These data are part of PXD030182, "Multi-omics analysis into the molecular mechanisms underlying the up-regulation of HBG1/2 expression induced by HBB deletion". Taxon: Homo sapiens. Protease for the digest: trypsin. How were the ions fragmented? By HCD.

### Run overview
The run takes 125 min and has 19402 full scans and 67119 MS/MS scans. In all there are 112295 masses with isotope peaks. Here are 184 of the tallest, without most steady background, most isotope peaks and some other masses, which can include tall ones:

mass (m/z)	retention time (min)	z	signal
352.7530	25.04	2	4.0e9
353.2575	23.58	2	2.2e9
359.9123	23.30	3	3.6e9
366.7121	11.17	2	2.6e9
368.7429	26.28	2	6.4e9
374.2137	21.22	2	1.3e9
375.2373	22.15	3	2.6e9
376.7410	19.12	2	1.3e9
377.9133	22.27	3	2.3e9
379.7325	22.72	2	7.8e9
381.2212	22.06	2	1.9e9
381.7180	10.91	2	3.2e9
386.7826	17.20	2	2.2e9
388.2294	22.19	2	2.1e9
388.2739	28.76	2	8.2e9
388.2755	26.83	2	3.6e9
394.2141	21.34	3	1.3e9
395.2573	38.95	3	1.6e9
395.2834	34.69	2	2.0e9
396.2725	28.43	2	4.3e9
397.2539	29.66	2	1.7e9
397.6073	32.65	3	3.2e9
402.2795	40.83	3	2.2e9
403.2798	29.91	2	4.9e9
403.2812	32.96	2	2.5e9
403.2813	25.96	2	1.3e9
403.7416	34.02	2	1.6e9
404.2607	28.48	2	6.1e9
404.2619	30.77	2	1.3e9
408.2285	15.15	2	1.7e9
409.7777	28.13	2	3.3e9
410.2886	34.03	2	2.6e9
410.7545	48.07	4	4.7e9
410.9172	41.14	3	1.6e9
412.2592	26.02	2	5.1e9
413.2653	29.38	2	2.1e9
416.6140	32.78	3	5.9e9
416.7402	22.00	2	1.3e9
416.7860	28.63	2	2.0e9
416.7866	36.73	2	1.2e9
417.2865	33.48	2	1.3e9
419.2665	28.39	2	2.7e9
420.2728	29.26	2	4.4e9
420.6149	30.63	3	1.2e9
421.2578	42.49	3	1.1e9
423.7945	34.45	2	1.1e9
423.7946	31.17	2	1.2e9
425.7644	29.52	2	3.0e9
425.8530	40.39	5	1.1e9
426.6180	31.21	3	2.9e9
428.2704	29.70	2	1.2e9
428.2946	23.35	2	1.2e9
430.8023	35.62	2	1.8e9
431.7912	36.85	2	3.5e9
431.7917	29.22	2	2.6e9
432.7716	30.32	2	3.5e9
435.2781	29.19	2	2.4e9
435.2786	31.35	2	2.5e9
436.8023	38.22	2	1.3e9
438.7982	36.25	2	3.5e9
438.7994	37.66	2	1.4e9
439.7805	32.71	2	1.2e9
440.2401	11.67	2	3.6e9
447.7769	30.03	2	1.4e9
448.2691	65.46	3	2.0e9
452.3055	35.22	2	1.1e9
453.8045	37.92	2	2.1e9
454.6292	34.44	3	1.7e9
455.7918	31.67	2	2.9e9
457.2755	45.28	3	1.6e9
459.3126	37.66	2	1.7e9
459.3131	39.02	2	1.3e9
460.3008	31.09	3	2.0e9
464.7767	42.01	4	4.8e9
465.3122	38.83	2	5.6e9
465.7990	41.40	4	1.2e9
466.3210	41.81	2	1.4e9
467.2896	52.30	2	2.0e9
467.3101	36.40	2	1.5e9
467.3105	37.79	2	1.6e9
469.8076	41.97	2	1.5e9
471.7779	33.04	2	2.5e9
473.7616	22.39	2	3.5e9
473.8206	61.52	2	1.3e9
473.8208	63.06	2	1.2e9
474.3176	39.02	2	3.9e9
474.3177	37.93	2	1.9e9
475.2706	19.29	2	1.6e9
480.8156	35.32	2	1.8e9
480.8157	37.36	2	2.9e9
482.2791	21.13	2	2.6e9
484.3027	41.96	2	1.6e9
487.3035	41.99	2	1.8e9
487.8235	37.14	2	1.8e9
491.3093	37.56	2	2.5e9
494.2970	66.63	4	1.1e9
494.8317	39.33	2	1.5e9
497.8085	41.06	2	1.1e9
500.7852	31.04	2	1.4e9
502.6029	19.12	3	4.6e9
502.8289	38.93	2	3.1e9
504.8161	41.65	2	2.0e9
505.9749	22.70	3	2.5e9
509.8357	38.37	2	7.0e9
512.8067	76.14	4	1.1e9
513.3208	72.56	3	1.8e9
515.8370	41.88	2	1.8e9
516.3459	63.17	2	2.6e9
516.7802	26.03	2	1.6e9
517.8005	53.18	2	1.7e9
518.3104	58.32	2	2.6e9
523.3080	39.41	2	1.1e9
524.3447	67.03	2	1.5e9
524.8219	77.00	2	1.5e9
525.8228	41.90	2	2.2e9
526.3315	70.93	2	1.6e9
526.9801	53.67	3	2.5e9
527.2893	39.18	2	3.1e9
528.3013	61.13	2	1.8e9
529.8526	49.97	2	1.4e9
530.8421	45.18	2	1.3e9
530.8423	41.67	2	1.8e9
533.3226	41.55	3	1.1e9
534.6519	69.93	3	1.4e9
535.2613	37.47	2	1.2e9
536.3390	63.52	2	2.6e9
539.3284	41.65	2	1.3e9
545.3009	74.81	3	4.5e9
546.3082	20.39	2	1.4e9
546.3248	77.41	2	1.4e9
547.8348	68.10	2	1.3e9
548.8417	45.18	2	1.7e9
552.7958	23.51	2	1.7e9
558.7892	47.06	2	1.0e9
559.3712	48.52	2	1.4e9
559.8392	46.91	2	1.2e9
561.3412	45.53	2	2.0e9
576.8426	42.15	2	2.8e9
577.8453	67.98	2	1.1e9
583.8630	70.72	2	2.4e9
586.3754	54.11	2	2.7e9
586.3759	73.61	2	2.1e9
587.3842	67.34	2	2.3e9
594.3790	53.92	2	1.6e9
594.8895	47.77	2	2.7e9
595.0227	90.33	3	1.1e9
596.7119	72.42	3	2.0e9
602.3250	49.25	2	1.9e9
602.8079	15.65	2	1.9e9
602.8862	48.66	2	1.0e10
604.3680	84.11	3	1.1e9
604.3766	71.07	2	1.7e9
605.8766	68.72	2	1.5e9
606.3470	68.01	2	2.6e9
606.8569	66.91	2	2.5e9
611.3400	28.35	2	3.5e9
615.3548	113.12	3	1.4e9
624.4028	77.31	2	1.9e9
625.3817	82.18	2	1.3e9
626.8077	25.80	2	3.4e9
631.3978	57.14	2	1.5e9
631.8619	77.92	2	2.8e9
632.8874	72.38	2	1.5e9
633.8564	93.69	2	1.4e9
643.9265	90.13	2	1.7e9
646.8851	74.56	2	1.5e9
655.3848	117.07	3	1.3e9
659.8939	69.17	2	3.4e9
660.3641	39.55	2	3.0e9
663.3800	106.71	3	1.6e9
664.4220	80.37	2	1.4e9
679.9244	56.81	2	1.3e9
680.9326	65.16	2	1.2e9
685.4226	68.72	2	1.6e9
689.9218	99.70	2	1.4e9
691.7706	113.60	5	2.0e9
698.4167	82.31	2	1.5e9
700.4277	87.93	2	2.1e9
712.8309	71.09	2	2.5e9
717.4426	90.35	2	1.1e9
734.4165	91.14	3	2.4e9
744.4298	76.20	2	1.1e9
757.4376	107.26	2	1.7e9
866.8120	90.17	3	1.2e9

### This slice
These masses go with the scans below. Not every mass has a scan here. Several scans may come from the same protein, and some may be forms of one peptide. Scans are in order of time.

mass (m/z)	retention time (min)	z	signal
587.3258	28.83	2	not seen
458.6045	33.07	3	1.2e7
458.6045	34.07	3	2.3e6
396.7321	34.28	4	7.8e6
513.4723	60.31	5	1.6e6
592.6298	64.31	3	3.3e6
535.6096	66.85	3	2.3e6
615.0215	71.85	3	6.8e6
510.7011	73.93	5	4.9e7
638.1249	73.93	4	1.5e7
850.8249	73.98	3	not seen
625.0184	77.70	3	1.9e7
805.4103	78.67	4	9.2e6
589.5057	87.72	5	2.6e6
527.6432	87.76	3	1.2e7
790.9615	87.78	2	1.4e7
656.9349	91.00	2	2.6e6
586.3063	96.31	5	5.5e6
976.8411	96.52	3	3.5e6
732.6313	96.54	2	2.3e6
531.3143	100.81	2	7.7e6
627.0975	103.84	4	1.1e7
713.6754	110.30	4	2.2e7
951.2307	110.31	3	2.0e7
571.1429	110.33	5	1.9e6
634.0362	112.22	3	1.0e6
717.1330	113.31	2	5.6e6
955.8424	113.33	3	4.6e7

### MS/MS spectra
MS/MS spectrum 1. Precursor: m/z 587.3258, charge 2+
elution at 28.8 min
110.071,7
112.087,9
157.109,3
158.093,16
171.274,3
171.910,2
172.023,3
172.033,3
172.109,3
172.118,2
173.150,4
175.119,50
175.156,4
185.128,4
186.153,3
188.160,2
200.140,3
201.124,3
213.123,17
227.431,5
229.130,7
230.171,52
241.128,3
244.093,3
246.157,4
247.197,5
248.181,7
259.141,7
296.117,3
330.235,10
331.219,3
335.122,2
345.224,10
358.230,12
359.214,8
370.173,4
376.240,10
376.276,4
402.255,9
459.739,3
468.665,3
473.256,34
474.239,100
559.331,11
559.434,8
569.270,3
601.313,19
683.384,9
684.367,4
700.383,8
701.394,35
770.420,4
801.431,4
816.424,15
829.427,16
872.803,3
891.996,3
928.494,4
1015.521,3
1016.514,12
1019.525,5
Annotation:
175.119,y1 +R
246.157,y2 +A
345.224,y3 +V
701.394,y6 +QVE
816.424,y7 +N(+0.98)
358.230,b1 +(+229.16)-Q
473.256,b2 +N(+0.98)
601.313,b3 +Q
700.383,b4 +V
829.427,b5 +E
928.494,b6 +V
157.109,y1-18
158.093,y1-17
229.130,y2-17
683.384,y6-18
684.367,y6-17
330.235,a1
801.431,a5
244.093,int N(+0.98)Q
112.087,imm(R-17)
230.171,whole tag
Sequence: (+229.16)-QN(+0.98)QVEVAR - secure
Protein: Ankyrin-1 (ANK1, P16157)

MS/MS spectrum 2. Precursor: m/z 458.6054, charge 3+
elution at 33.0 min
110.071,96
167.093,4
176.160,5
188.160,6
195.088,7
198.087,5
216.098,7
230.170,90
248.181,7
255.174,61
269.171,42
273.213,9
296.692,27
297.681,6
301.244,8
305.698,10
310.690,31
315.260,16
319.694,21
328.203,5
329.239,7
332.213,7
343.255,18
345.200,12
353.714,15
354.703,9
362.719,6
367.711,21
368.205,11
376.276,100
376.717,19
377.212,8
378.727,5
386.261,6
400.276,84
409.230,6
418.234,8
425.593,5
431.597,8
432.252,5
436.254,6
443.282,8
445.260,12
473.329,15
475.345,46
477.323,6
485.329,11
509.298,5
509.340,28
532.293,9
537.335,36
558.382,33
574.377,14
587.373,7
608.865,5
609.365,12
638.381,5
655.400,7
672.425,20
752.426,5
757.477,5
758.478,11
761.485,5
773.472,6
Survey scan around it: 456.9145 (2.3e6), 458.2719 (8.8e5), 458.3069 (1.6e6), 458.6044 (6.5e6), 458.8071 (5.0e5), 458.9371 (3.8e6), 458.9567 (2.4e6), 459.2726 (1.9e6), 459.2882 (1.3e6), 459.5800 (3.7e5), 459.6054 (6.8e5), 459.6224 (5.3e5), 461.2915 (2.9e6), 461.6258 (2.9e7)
Annotation:
376.276,y1 +K(+229.16)
475.345,y2 +V
343.255,b1 +(+229.16)-I
400.276,b2 +G
537.335,b3 +H
269.171,b3^2
638.381,b4 +T
319.694,b4^2
752.426,b5 +N
376.717,b5^2
558.382,y3-64
672.425,y4-64
773.472,y5-64
310.690,b4-18^2
367.711,b5-18^2
368.205,b5-17^2
315.260,a1
509.340,a3
167.093,int GH-28
195.088,int GH
198.087,int TN-18
216.098,int TN
110.071,imm(H)
230.170,whole tag
Sequence: (+229.16)-IGHTNM(+15.99)VK(+229.16) - secure
Protein: Ankyrin-1 (ANK1, P16157)

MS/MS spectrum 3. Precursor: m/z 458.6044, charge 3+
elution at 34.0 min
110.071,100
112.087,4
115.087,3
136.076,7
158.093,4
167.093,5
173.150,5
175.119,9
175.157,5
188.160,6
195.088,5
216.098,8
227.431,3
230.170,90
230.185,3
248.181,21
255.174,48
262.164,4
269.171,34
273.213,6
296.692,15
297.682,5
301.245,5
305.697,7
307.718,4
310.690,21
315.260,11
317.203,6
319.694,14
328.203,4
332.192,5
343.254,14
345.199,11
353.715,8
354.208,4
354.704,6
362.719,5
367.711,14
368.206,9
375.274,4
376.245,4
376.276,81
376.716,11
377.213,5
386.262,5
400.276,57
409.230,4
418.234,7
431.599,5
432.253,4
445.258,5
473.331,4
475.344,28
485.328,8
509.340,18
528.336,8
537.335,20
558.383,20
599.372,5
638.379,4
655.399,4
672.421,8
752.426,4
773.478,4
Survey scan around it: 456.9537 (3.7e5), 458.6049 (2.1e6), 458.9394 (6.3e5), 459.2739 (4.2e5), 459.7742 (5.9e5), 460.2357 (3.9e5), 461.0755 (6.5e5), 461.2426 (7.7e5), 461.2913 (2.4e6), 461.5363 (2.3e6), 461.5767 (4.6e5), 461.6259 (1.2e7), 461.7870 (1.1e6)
Same precursor as scan 2. The peaks in common include that scan's b3, b3^2, b4, b4^2, b5, b5^2, y1 and y2.
Annotation:
376.276,y1 +K(+229.16)
475.344,y2 +V
343.254,b1 +(+229.16)-I
400.276,b2 +G
537.335,b3 +H
269.171,b3^2
638.379,b4 +T
319.694,b4^2
752.426,b5 +N
376.716,b5^2
558.383,y3-64
672.421,y4-64
310.690,b4-18^2
367.711,b5-18^2
368.206,b5-17^2
315.260,a1
509.340,a3
167.093,int GH-28
195.088,int GH
216.098,int TN
110.071,imm(H)
230.170,whole tag
Sequence: (+229.16)-IGHTNM(+15.99)VK(+229.16) - secure
Protein: Ankyrin-1 (ANK1, P16157)

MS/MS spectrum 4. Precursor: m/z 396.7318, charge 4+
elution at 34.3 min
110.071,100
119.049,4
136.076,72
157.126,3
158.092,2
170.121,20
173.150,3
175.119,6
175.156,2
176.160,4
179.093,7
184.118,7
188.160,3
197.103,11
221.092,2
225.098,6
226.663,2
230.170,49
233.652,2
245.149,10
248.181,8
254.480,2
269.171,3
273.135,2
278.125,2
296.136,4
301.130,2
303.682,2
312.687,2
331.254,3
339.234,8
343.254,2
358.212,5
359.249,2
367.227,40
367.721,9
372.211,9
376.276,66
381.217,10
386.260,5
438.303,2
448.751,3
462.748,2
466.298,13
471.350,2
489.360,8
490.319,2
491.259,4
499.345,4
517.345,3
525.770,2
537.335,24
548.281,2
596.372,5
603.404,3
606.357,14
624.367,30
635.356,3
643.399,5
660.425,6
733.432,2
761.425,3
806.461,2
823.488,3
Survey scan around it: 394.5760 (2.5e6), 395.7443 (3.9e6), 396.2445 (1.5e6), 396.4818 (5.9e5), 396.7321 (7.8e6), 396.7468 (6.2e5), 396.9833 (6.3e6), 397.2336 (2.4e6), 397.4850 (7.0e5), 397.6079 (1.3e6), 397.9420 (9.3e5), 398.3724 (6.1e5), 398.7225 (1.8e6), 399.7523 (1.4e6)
Annotation:
376.276,y1 +K(+229.16)
489.360,y2 +I
603.404,y3 +N
660.425,y4 +G
823.488,y5 +Y
367.227,b1 +(+229.16)-H
184.118,b1^2
466.298,b2 +V
233.652,b2^2
537.335,b3 +A
269.171,b3^2
624.367,b4 +S
312.687,b4^2
761.425,b5 +H
381.217,b5^2
254.480,b5^3
462.748,b6^2 +Y
491.259,b7^2 +G
548.281,b8^2 +N
359.249,y1-17
471.350,y2-18
643.399,y4-17
806.461,y5-17
606.357,b4-18
303.682,b4-18^2
372.211,b5-18^2
339.234,a1
438.303,a2
596.372,a4
733.432,a5
197.103,int SH-28
221.092,int YG
225.098,int SH
273.135,int HY-28
278.125,int ASH-18
296.136,int ASH
301.130,int HY
110.071,imm(H)
136.076,imm(Y)
230.170,whole tag
Sequence: (+229.16)-HVASHYGNIK(+229.16) - secure
Protein: Ankyrin-1 (ANK1, P16157)

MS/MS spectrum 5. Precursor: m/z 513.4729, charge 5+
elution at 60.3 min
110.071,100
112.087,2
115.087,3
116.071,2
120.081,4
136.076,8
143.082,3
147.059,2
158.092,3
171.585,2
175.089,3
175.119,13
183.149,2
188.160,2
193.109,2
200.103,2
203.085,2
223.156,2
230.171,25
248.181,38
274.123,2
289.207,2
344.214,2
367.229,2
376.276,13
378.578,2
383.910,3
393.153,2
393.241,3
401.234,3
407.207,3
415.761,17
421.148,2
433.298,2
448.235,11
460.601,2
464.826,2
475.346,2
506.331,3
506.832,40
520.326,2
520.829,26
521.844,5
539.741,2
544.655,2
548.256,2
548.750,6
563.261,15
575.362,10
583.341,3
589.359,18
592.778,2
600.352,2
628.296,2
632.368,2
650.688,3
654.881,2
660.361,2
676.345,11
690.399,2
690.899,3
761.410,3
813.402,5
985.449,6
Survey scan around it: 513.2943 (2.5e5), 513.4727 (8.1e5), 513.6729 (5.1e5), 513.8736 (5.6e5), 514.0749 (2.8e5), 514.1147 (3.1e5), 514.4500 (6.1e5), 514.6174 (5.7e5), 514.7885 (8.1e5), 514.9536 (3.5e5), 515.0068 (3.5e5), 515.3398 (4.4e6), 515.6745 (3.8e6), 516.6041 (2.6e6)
Annotation:
175.119,y1 +R
448.235,y3 +C[+71.0371]V
563.261,y4 +D
676.345,y5 +L
813.402,y6 +H
407.207,y6^2
985.449,y8 +GD
592.778,y10^2 +AQ
628.296,y11^2 +A
589.359,b9^2
393.241,b9^3
654.881,b10^2 +M
690.399,b11^2 +A
460.601,b11^3
158.092,y1-17
548.256,y9-18^2
548.750,y9-17^2
115.087,int AA-28
143.082,int AA
175.089,int MA-28
200.103,int AQ
203.085,int MA
274.123,int C[+71.0371]V
110.071,imm(H)
112.087,imm(R-17)
230.171,whole tag
690.899,b11^2 13C
Sequence: TK[+229.1629]NGLSPIHMAAQGDHLDC[+71.0371]VR - favoured
Protein: Ankyrin-1 (ANK1, P16157), if the peptide is right

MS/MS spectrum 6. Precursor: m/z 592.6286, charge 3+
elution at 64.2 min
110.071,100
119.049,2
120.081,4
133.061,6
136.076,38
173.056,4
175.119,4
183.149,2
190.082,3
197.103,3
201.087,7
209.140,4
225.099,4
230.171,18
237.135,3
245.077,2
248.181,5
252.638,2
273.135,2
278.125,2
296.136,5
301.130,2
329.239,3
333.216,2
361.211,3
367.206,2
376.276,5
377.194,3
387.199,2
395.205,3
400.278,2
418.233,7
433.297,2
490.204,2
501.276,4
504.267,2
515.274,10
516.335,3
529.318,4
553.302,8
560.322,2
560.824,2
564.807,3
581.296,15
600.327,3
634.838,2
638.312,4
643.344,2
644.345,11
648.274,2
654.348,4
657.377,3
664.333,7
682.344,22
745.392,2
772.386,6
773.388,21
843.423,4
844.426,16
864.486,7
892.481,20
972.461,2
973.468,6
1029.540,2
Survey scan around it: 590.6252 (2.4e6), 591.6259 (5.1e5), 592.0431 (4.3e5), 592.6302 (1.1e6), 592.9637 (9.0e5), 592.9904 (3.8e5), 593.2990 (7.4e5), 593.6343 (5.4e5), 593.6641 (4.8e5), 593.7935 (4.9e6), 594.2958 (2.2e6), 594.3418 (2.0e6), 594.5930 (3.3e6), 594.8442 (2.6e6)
Annotation:
133.061,y1 +N
190.082,y2 +G
490.204,y4 +HY
648.274,y6 +AS
361.211,b1 +(+229.16)-M
418.233,b2 +G
581.296,b3 +Y
682.344,b4 +T
892.481,b6 +PL
1029.540,b7 +H
515.274,b7^2
564.807,b8^2 +V
600.327,b9^2 +A
173.056,y2-17
664.333,b4-18
634.838,b10-18^2
333.216,a1
553.302,a3
654.348,a4
864.486,a6
197.103,int SH-28
209.140,int HV-28
225.099,int SH
237.135,int HV
273.135,int HY-28
278.125,int ASH-18
296.136,int ASH
301.130,int HY
395.205,int HVAS
110.071,imm(H)
136.076,imm(Y)
230.171,whole tag
Sequence: (+229.16)-MGYTPLHVASHYGN - secure
Protein: Ankyrin-1 (ANK1, P16157)

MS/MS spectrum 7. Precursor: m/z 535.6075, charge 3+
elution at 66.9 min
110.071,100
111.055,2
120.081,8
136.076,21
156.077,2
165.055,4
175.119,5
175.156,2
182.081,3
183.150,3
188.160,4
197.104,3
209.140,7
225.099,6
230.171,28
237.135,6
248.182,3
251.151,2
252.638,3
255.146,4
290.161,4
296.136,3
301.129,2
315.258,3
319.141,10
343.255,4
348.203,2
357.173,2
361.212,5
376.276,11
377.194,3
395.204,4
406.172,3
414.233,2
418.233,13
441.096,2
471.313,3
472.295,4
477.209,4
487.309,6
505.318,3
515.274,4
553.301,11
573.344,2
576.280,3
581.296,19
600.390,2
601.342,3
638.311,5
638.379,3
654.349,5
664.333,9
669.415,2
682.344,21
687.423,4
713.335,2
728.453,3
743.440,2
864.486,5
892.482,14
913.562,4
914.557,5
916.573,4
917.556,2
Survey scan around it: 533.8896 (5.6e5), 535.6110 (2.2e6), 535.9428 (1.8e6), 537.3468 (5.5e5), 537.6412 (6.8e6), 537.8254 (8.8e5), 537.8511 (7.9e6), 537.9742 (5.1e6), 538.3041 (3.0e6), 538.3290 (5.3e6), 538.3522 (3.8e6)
Relative to scan 6, the neutral mass is about 171.06 Da lighter. The peaks in common include that scan's b1, b2, b3, b4, b6 and b7^2. Moved by the same mass: that scan's y4 to 319.141 (y2 here), y6 to 477.209 (y4 here).
Annotation:
182.081,y1 +Y
319.141,y2 +H
406.172,y3 +S
477.209,y4 +A
576.280,y5 +V
713.335,y6 +H
357.173,y6^2
361.212,b1 +(+229.16)-M
418.233,b2 +G
581.296,b3 +Y
682.344,b4 +T
892.482,b6 +PL
515.274,b7^2 +H
301.129,y2-18
664.333,b4-18
553.301,a3
654.349,a4
864.486,a6
197.104,int SH-28
209.140,int HV-28
225.099,int SH
237.135,int HV
251.151,int LH
296.136,int ASH
348.203,int PLH
395.204,int HVAS
110.071,imm(H)
136.076,imm(Y)
230.171,whole tag
Sequence: (+229.16)-MGYTPLHVASHY - secure
Protein: Ankyrin-1 (ANK1, P16157)

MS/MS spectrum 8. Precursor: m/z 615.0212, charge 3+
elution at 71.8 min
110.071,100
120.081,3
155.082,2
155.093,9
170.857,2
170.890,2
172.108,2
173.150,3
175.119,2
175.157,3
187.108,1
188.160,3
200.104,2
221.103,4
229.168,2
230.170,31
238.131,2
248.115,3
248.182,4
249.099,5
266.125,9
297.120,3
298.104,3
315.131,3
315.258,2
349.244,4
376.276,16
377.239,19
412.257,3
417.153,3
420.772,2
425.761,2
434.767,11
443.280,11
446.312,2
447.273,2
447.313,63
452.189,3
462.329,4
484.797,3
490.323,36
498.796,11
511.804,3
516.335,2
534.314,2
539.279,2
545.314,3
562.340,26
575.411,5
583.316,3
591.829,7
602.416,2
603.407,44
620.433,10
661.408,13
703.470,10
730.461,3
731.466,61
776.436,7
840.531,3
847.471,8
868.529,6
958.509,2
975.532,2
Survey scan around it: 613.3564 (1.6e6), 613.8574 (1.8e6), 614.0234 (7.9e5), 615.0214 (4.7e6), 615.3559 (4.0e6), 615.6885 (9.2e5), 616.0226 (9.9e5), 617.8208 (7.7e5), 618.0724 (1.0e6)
Annotation:
376.276,y1 +K(+229.16)
447.313,y2 +A
562.340,y3 +N(+0.98)
661.408,y4 +V
776.436,y5 +D
847.471,y6 +A
975.532,y7 +Q
377.239,b1 +(+229.16)-F
490.323,b2 +L
603.407,b3 +L
731.466,b4 +Q
868.529,b5 +H
434.767,b5^2
498.796,b6^2 +Q
534.314,b7^2 +A
591.829,b8^2 +D
545.314,y3-17
958.509,y7-17
425.761,b5-18^2
583.316,b8-17^2
349.244,a1
462.329,a2
575.411,a3
703.470,a4
840.531,a5
172.108,int QA-28
200.104,int QA
238.131,int QH-28
266.125,int QH
315.131,int QAD
452.189,int HQAD
110.071,imm(H)
120.081,imm(F)
230.170,whole tag
Sequence: (+229.16)-FLLQHQADVN(+0.98)AK(+229.16) - secure
Protein: Ankyrin-1 (ANK1, P16157)

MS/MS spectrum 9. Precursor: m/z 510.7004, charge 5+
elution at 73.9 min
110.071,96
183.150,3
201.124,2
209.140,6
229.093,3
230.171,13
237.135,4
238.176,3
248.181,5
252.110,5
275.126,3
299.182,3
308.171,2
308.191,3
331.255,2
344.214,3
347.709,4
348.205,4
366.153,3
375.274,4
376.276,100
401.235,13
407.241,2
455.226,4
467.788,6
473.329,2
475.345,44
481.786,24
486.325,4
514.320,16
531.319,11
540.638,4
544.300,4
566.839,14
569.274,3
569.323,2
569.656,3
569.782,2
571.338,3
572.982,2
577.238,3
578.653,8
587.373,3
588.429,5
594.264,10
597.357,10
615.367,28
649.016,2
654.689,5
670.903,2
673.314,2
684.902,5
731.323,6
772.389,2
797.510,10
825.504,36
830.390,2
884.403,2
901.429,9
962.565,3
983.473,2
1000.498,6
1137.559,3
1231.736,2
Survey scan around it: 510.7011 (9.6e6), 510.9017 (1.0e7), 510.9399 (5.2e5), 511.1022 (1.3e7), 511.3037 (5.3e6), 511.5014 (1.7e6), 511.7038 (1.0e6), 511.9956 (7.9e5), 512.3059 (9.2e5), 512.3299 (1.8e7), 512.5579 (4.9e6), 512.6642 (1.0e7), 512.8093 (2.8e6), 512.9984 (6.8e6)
Annotation:
376.276,y1 +K(+229.16)
475.345,y2 +V
238.176,y2^2
588.429,y3 +I
344.214,b1 +(+229.16)-N
401.235,b2 +G
514.320,b3 +L
615.367,b4 +T
825.504,b6 +PL
962.565,b7 +H
481.786,b7^2
531.319,b8^2 +V
566.839,b9^2 +A
1231.736,b10 +V
684.902,b11^2 +H
540.638,b13^3 +HN
578.653,b14^3 +N
654.689,b16^3 +LD
597.357,b4-18
486.325,a3
587.373,a4
797.510,a6
209.140,int HV-28
229.093,int NN
237.135,int HV
252.110,int HN
275.126,int HH
308.171,int HVA
348.205,int PLH
366.153,int HNN
407.241,int HVAV
110.071,imm(H)
230.171,whole tag
Sequence: (+229.16)-NGLTPLHVAVHHNNLDIVK(+229.16) - secure
Protein: Ankyrin-1 (ANK1, P16157)

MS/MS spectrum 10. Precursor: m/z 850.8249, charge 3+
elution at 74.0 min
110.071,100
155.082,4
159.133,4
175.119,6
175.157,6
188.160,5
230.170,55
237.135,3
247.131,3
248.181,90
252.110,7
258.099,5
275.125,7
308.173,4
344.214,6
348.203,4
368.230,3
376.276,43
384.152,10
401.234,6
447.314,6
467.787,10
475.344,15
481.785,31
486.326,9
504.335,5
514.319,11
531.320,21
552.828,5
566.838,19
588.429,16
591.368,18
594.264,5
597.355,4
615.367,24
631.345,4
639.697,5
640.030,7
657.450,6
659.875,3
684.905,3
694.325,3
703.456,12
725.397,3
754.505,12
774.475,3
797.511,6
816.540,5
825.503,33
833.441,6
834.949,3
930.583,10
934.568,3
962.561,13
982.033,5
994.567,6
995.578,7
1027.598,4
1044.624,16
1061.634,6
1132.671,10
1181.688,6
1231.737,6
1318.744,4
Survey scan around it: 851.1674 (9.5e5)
Annotation:
376.276,y1 +K(+229.16)
475.344,y2 +V
588.429,y3 +I
703.456,y4 +D
816.540,y5 +L
930.583,y6 +N
1044.624,y7 +N
1181.688,y8 +H
1318.744,y9 +H
659.875,y9^2
344.214,b1 +(+229.16)-N
401.234,b2 +G
514.319,b3 +L
615.367,b4 +T
825.503,b6 +PL
962.561,b7 +H
481.785,b7^2
1061.634,b8 +V
531.320,b8^2
1132.671,b9 +A
566.838,b9^2
1231.737,b10 +V
684.905,b11^2 +H
1027.598,y7-17
597.355,b4-18
486.326,a3
797.511,a6
934.568,a7
237.135,int HV
247.131,int HH-28
252.110,int HN
275.125,int HH
308.173,int HVA
348.203,int PLH
110.071,imm(H)
230.170,whole tag
Sequence: (+229.16)-NGLTPLHVAVHHNNLDIVK(+229.16) selected as M+1 - probable
Protein: Ankyrin-1 (ANK1, P16157)

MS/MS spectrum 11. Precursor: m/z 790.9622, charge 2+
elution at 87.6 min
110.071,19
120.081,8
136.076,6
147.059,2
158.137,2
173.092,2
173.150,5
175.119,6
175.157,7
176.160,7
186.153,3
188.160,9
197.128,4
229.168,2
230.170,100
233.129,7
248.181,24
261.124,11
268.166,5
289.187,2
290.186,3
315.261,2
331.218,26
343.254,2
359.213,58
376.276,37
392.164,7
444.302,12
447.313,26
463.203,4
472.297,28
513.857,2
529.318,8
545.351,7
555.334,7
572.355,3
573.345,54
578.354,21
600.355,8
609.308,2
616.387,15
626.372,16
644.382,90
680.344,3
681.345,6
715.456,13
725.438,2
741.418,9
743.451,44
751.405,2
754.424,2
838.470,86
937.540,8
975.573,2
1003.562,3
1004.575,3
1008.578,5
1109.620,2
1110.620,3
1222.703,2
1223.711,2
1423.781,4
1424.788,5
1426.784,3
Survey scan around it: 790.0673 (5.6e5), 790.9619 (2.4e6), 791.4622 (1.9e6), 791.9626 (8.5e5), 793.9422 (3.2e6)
Annotation:
376.276,y1 +K(+229.16)
447.313,y2 +A
578.354,y3 +M
741.418,y4 +Y
838.470,y5 +P
937.540,y6 +V
1008.578,y7 +A
1109.620,y8 +T
1222.703,y9 +L
359.213,b1 +(+229.16)-E
472.297,b2 +L
573.345,b3 +T
644.382,b4 +A
743.451,b5 +V
1003.562,b7 +PY
555.334,b3-18
626.372,b4-18
725.438,b5-18
331.218,a1
444.302,a2
545.351,a3
616.387,a4
715.456,a5
975.573,a7
173.092,int TA
197.128,int VP
233.129,int PY-28
261.124,int PY
268.166,int AVP
392.164,int PYM
463.203,int PYMA
136.076,imm(Y)
230.170,whole tag
1004.575,b7 13C
1110.620,y8 13C
1223.711,y9 13C
Sequence: (+229.16)-ELTAVPYMAK(+229.16) - secure
Protein: Ankyrin-1 (ANK1, P16157)

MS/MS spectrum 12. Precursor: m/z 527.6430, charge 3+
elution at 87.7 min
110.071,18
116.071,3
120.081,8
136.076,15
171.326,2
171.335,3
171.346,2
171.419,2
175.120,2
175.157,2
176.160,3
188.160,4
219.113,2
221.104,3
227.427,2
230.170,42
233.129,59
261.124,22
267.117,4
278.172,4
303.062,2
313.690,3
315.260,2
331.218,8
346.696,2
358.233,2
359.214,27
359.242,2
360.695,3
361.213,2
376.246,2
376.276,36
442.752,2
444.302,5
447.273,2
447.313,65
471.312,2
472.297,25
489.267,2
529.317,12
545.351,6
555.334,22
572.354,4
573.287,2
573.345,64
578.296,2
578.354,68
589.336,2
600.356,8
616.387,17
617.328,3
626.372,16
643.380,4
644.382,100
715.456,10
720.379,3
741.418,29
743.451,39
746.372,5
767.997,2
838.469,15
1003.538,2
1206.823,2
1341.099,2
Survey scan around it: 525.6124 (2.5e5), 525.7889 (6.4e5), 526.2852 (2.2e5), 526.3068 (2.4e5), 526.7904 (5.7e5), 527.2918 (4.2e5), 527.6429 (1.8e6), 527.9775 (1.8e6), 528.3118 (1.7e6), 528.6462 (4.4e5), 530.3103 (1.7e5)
The same neutral mass as scan 11, in a different charge state and at about the same time. The peaks in common include that scan's b3, b4, b5, y1, y2, y3, y4 and y5.
Annotation:
376.276,y1 +K(+229.16)
447.313,y2 +A
578.354,y3 +M
741.418,y4 +Y
838.469,y5 +P
359.214,b1 +(+229.16)-E
472.297,b2 +L
573.345,b3 +T
644.382,b4 +A
743.451,b5 +V
555.334,b3-18
626.372,b4-18
331.218,a1
444.302,a2
545.351,a3
616.387,a4
715.456,a5
233.129,int PY-28
261.124,int PY
136.076,imm(Y)
230.170,whole tag
Sequence: (+229.16)-ELTAVPYMAK(+229.16) - secure
Protein: Ankyrin-1 (ANK1, P16157)

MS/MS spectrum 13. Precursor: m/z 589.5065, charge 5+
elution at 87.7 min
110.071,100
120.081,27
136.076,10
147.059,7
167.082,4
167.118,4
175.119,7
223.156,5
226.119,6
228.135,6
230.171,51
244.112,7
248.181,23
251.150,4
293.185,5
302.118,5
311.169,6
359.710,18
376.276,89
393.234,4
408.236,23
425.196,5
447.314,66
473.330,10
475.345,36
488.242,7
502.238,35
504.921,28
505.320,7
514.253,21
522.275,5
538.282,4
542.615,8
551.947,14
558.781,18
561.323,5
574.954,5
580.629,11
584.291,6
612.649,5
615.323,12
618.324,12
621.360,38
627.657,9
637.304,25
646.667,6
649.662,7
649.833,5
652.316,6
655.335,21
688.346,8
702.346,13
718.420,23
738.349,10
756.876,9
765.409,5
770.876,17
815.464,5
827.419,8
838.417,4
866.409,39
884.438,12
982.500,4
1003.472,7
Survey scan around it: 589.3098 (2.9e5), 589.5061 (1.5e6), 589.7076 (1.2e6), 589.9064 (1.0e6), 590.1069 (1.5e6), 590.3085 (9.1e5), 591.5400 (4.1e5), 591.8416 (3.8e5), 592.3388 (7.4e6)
Annotation:
376.276,y1 +K[+229.1629]
447.314,y2 +A
621.360,y3 +C[+71.0371]
718.420,y4 +P
359.710,y4^2
815.464,y5 +P
408.236,y5^2
393.234,b1 +[+229.1629]-Y
522.275,b2 +E
637.304,b3 +D
738.349,b4 +T
866.409,b5 +Q
1003.472,b6 +H
502.238,b6^2
558.781,b7^2 +I
615.323,b8^2 +L
702.346,b9^2 +C[+71.0371]
770.876,b10^2 +H
514.253,b10^3
827.419,b11^2 +L
551.947,b11^3
884.438,b12^2 +N
627.657,b13^3 +I
982.500,b14-18^2
838.417,a5
223.156,int HI-28
228.135,int LN
251.150,int HI
425.196,int LC[+71.0371]H
538.282,int HILC[+71.0371]
110.071,imm(H)
136.076,imm(Y)
230.171,whole tag
Sequence: [+229.1629]-YEDTQHILC[+71.0371]HLNITM[+15.9949]PPC[+71.0371]AK[+229.1629] - probable
Protein: Ankyrin-1 (ANK1, P16157)

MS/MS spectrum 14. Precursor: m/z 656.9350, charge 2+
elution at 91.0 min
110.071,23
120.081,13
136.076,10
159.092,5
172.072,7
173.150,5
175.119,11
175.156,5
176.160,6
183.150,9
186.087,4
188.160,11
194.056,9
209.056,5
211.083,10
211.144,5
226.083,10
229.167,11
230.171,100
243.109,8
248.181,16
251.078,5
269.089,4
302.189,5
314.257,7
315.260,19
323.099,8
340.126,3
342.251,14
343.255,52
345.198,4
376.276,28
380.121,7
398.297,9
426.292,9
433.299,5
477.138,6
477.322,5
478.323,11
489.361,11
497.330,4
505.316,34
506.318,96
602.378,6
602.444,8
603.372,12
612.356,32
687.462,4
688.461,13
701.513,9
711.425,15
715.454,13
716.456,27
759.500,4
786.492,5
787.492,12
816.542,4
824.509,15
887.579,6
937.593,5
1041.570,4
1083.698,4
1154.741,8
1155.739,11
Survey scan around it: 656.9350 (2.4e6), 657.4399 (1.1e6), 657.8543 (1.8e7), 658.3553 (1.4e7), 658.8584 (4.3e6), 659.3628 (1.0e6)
Annotation:
376.276,y1 +K(+229.16)
489.361,y2 +I
602.444,y3 +L
701.513,y4 +V
816.542,y5 +D
887.579,y6 +A
426.292,b2 +(+229.16)-PV
497.330,b3 +A
612.356,b4 +D
711.425,b5 +V
824.509,b6 +L
937.593,b7 +I
398.297,a2
230.171,whole tag
Sequence: (+229.16)-PVADVLIK(+229.16) - secure
Protein: Ankyrin-1 (ANK1, P16157)

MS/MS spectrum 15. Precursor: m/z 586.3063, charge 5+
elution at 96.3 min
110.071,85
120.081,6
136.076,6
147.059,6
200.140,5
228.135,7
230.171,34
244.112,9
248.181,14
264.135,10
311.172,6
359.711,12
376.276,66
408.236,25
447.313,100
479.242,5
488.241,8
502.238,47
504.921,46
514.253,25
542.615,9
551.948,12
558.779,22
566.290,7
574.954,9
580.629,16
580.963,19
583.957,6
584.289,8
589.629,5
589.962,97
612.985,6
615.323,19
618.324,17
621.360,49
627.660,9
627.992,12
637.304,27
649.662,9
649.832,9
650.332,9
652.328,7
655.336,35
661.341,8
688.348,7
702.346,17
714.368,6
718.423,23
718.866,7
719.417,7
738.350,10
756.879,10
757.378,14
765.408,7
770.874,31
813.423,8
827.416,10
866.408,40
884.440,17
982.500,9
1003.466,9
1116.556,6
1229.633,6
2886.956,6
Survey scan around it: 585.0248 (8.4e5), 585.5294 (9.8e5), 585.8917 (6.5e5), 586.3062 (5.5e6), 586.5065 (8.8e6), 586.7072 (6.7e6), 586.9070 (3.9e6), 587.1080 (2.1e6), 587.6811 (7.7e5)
Compared with scan 13, this peptide measures about 16.00 Da lighter. Recurring here: scan 13's b11^3, b12^2, b13^3, y1, y2, y3, y4^2 and y5^2.
Annotation:
376.276,y1 +K[+229.1629]
447.313,y2 +A
621.360,y3 +C[+71.0371]
359.711,y4^2 +P
408.236,y5^2 +P
637.304,b3 +[+229.1629]-YED
738.350,b4 +T
866.408,b5 +Q
1003.466,b6 +H
502.238,b6^2
1116.556,b7 +I
558.779,b7^2
1229.633,b8 +L
615.323,b8^2
702.346,b9^2 +C[+71.0371]
770.874,b10^2 +H
514.253,b10^3
827.416,b11^2 +L
551.948,b11^3
884.440,b12^2 +N
589.962,b12^3
627.660,b13^3 +I
661.341,b14^3 +T
982.500,b14-18^2
200.140,int LN-28
228.135,int LN
110.071,imm(H)
136.076,imm(Y)
230.171,whole tag
627.992,b13^3 13C
Sequence: [+229.1629]-YEDTQHILC[+71.0371]HLNITMPPC[+71.0371]AK[+229.1629] - probable
Protein: Ankyrin-1 (ANK1, P16157)

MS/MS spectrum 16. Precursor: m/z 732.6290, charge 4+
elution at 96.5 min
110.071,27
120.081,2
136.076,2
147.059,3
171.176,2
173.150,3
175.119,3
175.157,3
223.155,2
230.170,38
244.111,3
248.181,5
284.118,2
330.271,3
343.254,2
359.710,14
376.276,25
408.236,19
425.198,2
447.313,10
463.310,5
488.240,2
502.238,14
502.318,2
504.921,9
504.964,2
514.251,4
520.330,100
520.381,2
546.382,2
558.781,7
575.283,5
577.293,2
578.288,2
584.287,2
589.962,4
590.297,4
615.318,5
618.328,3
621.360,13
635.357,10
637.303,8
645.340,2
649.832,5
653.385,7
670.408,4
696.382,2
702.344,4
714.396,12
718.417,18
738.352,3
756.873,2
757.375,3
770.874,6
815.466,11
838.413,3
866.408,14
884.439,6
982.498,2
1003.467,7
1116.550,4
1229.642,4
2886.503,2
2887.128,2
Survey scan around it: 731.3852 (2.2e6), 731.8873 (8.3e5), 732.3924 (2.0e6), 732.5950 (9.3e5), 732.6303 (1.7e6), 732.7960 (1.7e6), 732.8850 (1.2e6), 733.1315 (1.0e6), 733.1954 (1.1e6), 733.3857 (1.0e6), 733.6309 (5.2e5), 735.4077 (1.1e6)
The same neutral mass as scan 15, in a different charge state and at about the same time. The peaks in common include scan 15's b10^3, b12^2, b12^3, y1, y2, y3, y4^2 and y5^2.
Annotation:
376.276,y1 +K[+229.1629]
447.313,y2 +A
621.360,y3 +C[+71.0371]
718.417,y4 +P
359.710,y4^2
815.466,y5 +P
408.236,y5^2
637.303,b3 +[+229.1629]-YED
738.352,b4 +T
866.408,b5 +Q
1003.467,b6 +H
502.238,b6^2
1116.550,b7 +I
558.781,b7^2
1229.642,b8 +L
615.318,b8^2
702.344,b9^2 +C[+71.0371]
770.874,b10^2 +H
514.251,b10^3
884.439,b12^2 +LN
589.962,b12^3
982.498,b14-18^2
838.413,a5
425.198,int LC[+71.0371]H
110.071,imm(H)
136.076,imm(Y)
230.170,whole tag
590.297,b12^3 13C
Sequence: [+229.1629]-YEDTQHILC[+71.0371]HLNITMPPC[+71.0371]AK[+229.1629] - probable
Protein: Ankyrin-1 (ANK1, P16157)

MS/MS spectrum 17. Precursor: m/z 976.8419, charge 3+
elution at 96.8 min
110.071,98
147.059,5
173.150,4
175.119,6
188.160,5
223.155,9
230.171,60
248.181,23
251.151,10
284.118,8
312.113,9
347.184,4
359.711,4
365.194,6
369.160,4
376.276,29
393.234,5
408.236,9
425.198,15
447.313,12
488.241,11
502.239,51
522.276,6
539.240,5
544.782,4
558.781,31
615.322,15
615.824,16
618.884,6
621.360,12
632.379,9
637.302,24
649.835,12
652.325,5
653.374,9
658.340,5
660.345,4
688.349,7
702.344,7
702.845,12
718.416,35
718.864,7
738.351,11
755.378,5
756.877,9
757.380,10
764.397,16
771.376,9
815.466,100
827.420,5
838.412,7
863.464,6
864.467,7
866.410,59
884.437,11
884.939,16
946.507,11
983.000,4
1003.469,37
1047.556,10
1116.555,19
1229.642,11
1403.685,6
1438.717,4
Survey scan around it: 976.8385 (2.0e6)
Annotation:
376.276,y1 +K[+229.1629]
447.313,y2 +A
621.360,y3 +C[+71.0371]
718.416,y4 +P
359.711,y4^2
815.466,y5 +P
408.236,y5^2
946.507,y6 +M
1047.556,y7 +T
393.234,b1 +[+229.1629]-Y
522.276,b2 +E
637.302,b3 +D
738.351,b4 +T
866.410,b5 +Q
1003.469,b6 +H
502.239,b6^2
1116.555,b7 +I
558.781,b7^2
1229.642,b8 +L
615.322,b8^2
1403.685,b9 +C[+71.0371]
702.344,b9^2
827.420,b11^2 +HL
884.437,b12^2 +N
983.000,b14-17^2
838.412,a5
223.155,int HI-28
251.151,int HI
284.118,int C[+71.0371]H-28
312.113,int C[+71.0371]H
365.194,int HLN
369.160,int PPC[+71.0371]
425.198,int LC[+71.0371]H
539.240,int C[+71.0371]HLN
110.071,imm(H)
230.171,whole tag
615.824,b8^2 13C
702.845,b9^2 13C
884.939,b12^2 13C
Sequence: [+229.1629]-YEDTQHILC[+71.0371]HLNITMPPC[+71.0371]AK[+229.1629] selected as M+1 - probable
Protein: Ankyrin-1 (ANK1, P16157)

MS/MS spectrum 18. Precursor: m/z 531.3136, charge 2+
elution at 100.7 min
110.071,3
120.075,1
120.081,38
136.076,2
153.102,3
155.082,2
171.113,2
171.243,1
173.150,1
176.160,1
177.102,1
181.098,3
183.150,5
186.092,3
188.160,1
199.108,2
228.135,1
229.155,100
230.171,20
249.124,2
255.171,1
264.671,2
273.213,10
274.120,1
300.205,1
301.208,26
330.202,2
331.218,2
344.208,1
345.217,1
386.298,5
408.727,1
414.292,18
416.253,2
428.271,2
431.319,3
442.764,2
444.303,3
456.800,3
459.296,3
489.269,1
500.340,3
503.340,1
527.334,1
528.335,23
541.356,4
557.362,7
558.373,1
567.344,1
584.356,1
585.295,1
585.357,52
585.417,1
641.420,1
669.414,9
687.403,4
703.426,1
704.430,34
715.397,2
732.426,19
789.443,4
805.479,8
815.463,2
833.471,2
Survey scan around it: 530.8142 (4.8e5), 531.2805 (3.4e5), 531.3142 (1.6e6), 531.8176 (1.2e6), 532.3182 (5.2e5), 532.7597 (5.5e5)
Annotation:
229.155,y2 +PL
330.202,y3 +T
301.208,b1 +(+229.16)-A
414.292,b2 +L
528.335,b3 +N
585.357,b4 +G
732.426,b5 +F
833.471,b6 +T
567.344,b4-18
715.397,b5-17
815.463,b6-18
273.213,a1
386.298,a2
500.340,a3
557.362,a4
704.430,a5
805.479,a6
171.113,int TP-28
181.098,int TP-18
199.108,int TP
228.135,int LN
249.124,int FT
120.081,imm(F)
230.171,whole tag
Sequence: (+229.16)-ALNGFTPL - secure
Protein: Ankyrin-1 (ANK1, P16157) (or a close relative)

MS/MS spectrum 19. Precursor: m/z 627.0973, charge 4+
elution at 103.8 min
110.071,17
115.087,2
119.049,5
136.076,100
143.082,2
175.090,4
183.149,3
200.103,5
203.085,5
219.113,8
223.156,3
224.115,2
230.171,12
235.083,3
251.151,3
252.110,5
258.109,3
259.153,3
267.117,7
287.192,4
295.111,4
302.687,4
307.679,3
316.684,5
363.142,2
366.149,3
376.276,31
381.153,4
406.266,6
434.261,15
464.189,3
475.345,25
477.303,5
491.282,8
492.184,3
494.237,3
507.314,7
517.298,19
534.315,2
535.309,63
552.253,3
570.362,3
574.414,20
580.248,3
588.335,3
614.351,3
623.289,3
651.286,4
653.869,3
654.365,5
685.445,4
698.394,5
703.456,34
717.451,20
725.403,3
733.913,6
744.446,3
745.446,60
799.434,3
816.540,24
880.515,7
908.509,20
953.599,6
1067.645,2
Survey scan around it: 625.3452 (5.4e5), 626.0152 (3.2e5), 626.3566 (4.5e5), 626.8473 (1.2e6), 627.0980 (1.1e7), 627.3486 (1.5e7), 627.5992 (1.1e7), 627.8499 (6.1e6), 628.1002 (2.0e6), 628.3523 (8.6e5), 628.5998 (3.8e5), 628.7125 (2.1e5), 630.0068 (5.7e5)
Annotation:
376.276,y1 +K(+229.16)
475.345,y2 +V
574.414,y3 +V
703.456,y4 +E
816.540,y5 +L
953.599,y6 +H
477.303,y6^2
1067.645,y7 +N
698.394,y10^2 +AQE
733.913,y11^2 +A
799.434,y12^2 +M
287.192,b1 +(+229.16)-G
434.261,b2 +F
535.309,b3 +T
745.446,b5 +PL
908.509,b6 +Y
685.445,y4-18
653.869,y9-18^2
654.365,y9-17^2
725.403,y11-17^2
517.298,b3-18
614.351,b4-18
406.266,a2
507.314,a3
717.451,a5
880.515,a6
115.087,int AA-28
143.082,int AA
175.090,int MA-28
200.103,int AQ
203.085,int MA
223.156,int HL-28
224.115,int NH-28
251.151,int HL
252.110,int NH
258.109,int QE
267.117,int YM-28
295.111,int YM
363.142,int ENH-18
366.149,int YMA
381.153,int ENH
494.237,int ENHL
110.071,imm(H)
136.076,imm(Y)
230.171,whole tag
Sequence: (+229.16)-GFTPLYMAAQENHLEVVK(+229.16) - secure
Protein: Ankyrin-1 (ANK1, P16157) (or a close relative)

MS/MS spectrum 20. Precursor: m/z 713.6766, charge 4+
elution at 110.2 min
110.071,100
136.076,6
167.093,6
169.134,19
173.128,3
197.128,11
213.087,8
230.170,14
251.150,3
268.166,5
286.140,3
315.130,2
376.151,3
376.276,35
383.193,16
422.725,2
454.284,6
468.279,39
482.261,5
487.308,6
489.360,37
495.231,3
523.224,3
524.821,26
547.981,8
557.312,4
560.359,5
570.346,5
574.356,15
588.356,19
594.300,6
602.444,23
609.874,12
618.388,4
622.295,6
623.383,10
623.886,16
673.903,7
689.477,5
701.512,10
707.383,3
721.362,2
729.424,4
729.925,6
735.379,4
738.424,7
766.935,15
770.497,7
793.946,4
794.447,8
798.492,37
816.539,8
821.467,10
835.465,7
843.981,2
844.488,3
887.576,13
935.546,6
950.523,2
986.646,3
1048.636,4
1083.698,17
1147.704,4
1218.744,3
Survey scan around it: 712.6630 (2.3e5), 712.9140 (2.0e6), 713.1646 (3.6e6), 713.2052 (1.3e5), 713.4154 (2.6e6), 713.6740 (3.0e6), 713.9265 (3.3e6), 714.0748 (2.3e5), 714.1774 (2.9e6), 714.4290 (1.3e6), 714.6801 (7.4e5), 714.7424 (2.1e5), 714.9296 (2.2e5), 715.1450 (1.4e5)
Against scan 14, the neutral mass is about 1538.82 Da heavier. Recurring here: scan 14's y1, y2, y3, y4, y5 and y6.
Annotation:
376.276,y1 +K(+229.16)
489.360,y2 +I
602.444,y3 +L
701.512,y4 +V
816.539,y5 +D
887.576,y6 +A
986.646,y7 +V
1083.698,y8 +P
487.308,b3 +(+229.16)-SGL
588.356,b4 +T
798.492,b6 +PL
935.546,b7 +H
468.279,b7^2
1048.636,b8 +L
524.821,b8^2
1147.704,b9 +V
574.356,b9^2
1218.744,b10 +A
609.874,b10^2
673.903,b11^2 +Q
738.424,b12^2 +E
766.935,b13^2 +G
835.465,b14^2 +H
557.312,b14^3
844.488,y14-17^2
570.346,b4-18
729.424,b12-18^2
560.359,a4
770.497,a6
169.134,int VP-28
197.128,int VP
251.150,int LH
268.166,int PVA
286.140,int VAD
315.130,int QEG
383.193,int PVAD
482.261,int PVADV
110.071,imm(H)
230.170,whole tag
729.925,b12-18^2 13C
Sequence: (+229.16)-SGLTPLHLVAQEGHVPVADVLIK(+229.16) - secure
Protein: Ankyrin-1 (ANK1, P16157)

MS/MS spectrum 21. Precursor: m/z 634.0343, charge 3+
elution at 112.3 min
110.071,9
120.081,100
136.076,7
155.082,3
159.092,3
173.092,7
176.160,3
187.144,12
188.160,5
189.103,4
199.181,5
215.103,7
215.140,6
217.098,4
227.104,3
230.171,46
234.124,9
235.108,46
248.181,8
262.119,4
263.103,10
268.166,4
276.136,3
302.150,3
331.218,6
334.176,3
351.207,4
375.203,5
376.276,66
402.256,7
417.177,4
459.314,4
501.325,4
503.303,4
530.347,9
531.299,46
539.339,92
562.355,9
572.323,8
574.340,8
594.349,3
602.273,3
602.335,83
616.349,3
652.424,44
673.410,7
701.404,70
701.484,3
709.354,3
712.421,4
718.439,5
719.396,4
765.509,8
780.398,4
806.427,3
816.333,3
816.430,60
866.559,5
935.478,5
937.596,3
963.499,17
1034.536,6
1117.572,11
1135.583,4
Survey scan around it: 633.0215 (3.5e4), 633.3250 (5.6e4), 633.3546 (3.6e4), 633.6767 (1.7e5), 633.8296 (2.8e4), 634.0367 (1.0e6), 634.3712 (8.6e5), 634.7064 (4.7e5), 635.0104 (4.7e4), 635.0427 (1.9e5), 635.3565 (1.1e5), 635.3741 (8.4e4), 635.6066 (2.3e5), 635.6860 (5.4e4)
Annotation:
376.276,y1 +K(+229.16)
539.339,y2 +Y
652.424,y3 +L
765.509,y4 +L
866.559,y5 +T
937.596,y6 +A
331.218,b1 +(+229.16)-T
402.256,b2 +A
531.299,b3 +E
602.335,b4 +A
701.404,b5 +V
816.430,b6 +N(+0.98)
963.499,b7 +F
1034.536,b8 +A
1135.583,b9 +T
1117.572,b9-18
503.303,a3
574.340,a4
673.410,a5
155.082,int AT-18
173.092,int AT
187.144,int TL-28
215.103,int VN(+0.98)
215.140,int TL
235.108,int N(+0.98)F-28
263.103,int N(+0.98)F
120.081,imm(F)
136.076,imm(Y)
230.171,whole tag
Sequence: (+229.16)-TAEAVN(+0.98)FATLLYK(+229.16) - secure
Protein: Ankyrin-1 (ANK1, P16157)

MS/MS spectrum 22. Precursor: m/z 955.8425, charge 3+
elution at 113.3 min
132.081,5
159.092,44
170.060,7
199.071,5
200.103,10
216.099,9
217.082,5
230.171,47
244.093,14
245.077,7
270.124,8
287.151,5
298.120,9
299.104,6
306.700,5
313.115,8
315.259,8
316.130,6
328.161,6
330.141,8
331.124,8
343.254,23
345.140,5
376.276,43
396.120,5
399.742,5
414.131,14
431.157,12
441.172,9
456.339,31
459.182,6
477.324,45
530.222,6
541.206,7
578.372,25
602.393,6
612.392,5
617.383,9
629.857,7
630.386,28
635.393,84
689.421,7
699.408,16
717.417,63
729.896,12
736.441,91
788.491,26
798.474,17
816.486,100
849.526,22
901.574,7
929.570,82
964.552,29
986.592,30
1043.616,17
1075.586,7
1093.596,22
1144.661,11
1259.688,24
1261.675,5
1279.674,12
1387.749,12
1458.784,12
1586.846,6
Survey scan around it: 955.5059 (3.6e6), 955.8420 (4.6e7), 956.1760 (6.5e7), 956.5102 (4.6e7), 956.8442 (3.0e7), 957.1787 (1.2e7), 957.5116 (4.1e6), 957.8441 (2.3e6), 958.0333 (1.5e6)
Annotation:
376.276,y1 +K[+229.1629]
477.324,y2 +T
578.372,y3 +T
635.393,y4 +G
736.441,y5 +T
849.526,y6 +I
964.552,y7 +D
1093.596,y8 +E
1279.674,y9 +W
343.254,b1 +[+229.1629]-L
456.339,b2 +L
630.386,b3 +C[+71.0371]
717.417,b4 +S
816.486,b5 +V
929.570,b6 +I
986.592,b7 +G
1043.616,b8 +G
1144.661,b9 +T
1259.688,b10 +D
1387.749,b11 +Q
1458.784,b12 +A
1586.846,b13 +Q
617.383,y4-18
1075.586,y8-18
1261.675,y9-18
699.408,b4-18
798.474,b5-18
315.259,a1
602.393,a3
689.421,a4
788.491,a5
901.574,a6
199.071,int TD-18
200.103,int QA
216.099,int GGT
217.082,int TD
244.093,int DQ
245.077,int ED
298.120,int WE-18
316.130,int WE
328.161,int QAQ
331.124,int GGTD
345.140,int TDQ
431.157,int WED
159.092,imm(W)
230.171,whole tag
Sequence: [+229.1629]-LLC[+71.0371]SVIGGTDQAQWEDITGTTK[+229.1629] - probable
Protein: Ankyrin-1 (ANK1, P16157)

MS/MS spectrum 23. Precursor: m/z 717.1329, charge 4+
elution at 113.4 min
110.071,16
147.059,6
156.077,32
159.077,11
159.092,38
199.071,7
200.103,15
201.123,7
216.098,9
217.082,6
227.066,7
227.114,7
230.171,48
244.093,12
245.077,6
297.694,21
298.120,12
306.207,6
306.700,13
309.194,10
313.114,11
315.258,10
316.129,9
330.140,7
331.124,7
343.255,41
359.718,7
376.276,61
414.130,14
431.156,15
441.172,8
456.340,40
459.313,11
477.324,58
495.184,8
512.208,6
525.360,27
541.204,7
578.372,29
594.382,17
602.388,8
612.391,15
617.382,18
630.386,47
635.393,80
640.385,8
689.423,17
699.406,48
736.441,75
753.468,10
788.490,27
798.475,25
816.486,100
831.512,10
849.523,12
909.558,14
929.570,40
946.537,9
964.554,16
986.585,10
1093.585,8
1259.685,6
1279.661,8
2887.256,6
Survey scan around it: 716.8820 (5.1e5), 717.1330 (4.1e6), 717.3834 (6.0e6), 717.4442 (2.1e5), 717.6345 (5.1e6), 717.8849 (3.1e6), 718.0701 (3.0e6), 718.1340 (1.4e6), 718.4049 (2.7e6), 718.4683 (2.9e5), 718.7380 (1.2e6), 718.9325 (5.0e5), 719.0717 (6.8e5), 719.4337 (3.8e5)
The same neutral mass as scan 22, at another charge and at about the same time. The peaks in common include scan 22's y1, y2, y3, y4, y5, y6, y7 and y8.
Annotation:
376.276,y1 +K[+229.1629]
477.324,y2 +T
578.372,y3 +T
635.393,y4 +G
736.441,y5 +T
849.523,y6 +I
964.554,y7 +D
1093.585,y8 +E
343.255,b1 +[+229.1629]-L
456.340,b2 +L
630.386,b3 +C[+71.0371]
816.486,b5 +SV
929.570,b6 +I
986.585,b7 +G
1259.685,b10 +GTD
459.313,y2-18
617.382,y4-18
309.194,y4-18^2
359.718,y5-18^2
831.512,y6-18
946.537,y7-18
699.406,b4-18
798.475,b5-18
315.258,a1
602.388,a3
788.490,a5
159.077,int GT
199.071,int TD-18
200.103,int QA
216.098,int GGT
217.082,int TD
227.066,int ED-18
244.093,int DQ
245.077,int ED
298.120,int WE-18
316.129,int WE
331.124,int GGTD
431.156,int WED
159.092,imm(W)
230.171,whole tag
Sequence: [+229.1629]-LLC[+71.0371]SVIGGTDQAQWEDITGTTK[+229.1629] - probable
Protein: Ankyrin-1 (ANK1, P16157)

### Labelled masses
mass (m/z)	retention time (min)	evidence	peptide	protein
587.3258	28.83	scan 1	(+229.16)-QN(+0.98)QVEVAR	ANK1
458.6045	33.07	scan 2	(+229.16)-IGHTNM(+15.99)VK(+229.16)	ANK1
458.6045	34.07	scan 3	(+229.16)-IGHTNM(+15.99)VK(+229.16)	ANK1
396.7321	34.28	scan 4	(+229.16)-HVASHYGNIK(+229.16)	ANK1
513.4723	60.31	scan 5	TK[+229.1629]NGLSPIHMAAQGDHLDC[+71.0371]VR (uncertain)	ANK1, if the peptide is right
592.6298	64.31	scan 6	(+229.16)-MGYTPLHVASHYGN	ANK1
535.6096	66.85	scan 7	(+229.16)-MGYTPLHVASHY	ANK1
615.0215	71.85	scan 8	(+229.16)-FLLQHQADVN(+0.98)AK(+229.16)	ANK1
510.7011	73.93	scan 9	(+229.16)-NGLTPLHVAVHHNNLDIVK(+229.16)	ANK1
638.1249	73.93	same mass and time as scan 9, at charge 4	(+229.16)-NGLTPLHVAVHHNNLDIVK(+229.16)	ANK1
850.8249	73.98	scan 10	(+229.16)-NGLTPLHVAVHHNNLDIVK(+229.16) selected as M+1	ANK1
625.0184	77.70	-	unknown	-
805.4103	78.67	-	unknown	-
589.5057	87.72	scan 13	[+229.1629]-YEDTQHILC[+71.0371]HLNITM[+15.9949]PPC[+71.0371]AK[+229.1629]	ANK1
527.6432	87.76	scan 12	(+229.16)-ELTAVPYMAK(+229.16)	ANK1
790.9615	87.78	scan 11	(+229.16)-ELTAVPYMAK(+229.16)	ANK1
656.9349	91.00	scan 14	(+229.16)-PVADVLIK(+229.16)	ANK1
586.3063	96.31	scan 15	[+229.1629]-YEDTQHILC[+71.0371]HLNITMPPC[+71.0371]AK[+229.1629]	ANK1
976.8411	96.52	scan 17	[+229.1629]-YEDTQHILC[+71.0371]HLNITMPPC[+71.0371]AK[+229.1629] selected as M+1	ANK1
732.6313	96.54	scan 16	[+229.1629]-YEDTQHILC[+71.0371]HLNITMPPC[+71.0371]AK[+229.1629]	ANK1
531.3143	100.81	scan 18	(+229.16)-ALNGFTPL	ANK1 (or a close relative)
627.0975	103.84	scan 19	(+229.16)-GFTPLYMAAQENHLEVVK(+229.16)	ANK1 (or a close relative)
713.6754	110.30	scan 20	(+229.16)-SGLTPLHLVAQEGHVPVADVLIK(+229.16)	ANK1
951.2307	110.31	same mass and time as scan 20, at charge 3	(+229.16)-SGLTPLHLVAQEGHVPVADVLIK(+229.16)	ANK1
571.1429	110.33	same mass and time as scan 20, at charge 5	(+229.16)-SGLTPLHLVAQEGHVPVADVLIK(+229.16)	ANK1
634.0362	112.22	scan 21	(+229.16)-TAEAVN(+0.98)FATLLYK(+229.16)	ANK1
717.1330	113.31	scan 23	[+229.1629]-LLC[+71.0371]SVIGGTDQAQWEDITGTTK[+229.1629]	ANK1
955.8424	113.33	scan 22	[+229.1629]-LLC[+71.0371]SVIGGTDQAQWEDITGTTK[+229.1629]	ANK1

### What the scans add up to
- Scans 1, 2, 3, 4, 6, 7, 8, 9, 10, 11, 12, 13, 14, 15, 16, 17, 18, 19, 20, 21, 22 and 23: 15 peptides of Ankyrin-1 (ANK1, P16157). These scans cover residues 111-128, 368-375, 480-487, 568-586, 612-619, 667-689, 700-715, 719-730, 1172-1193, 1219-1241 and 1349-1368 of its 1881 residues. 2 of the peptides could also come from a close relative. Scan 5 may belong here too.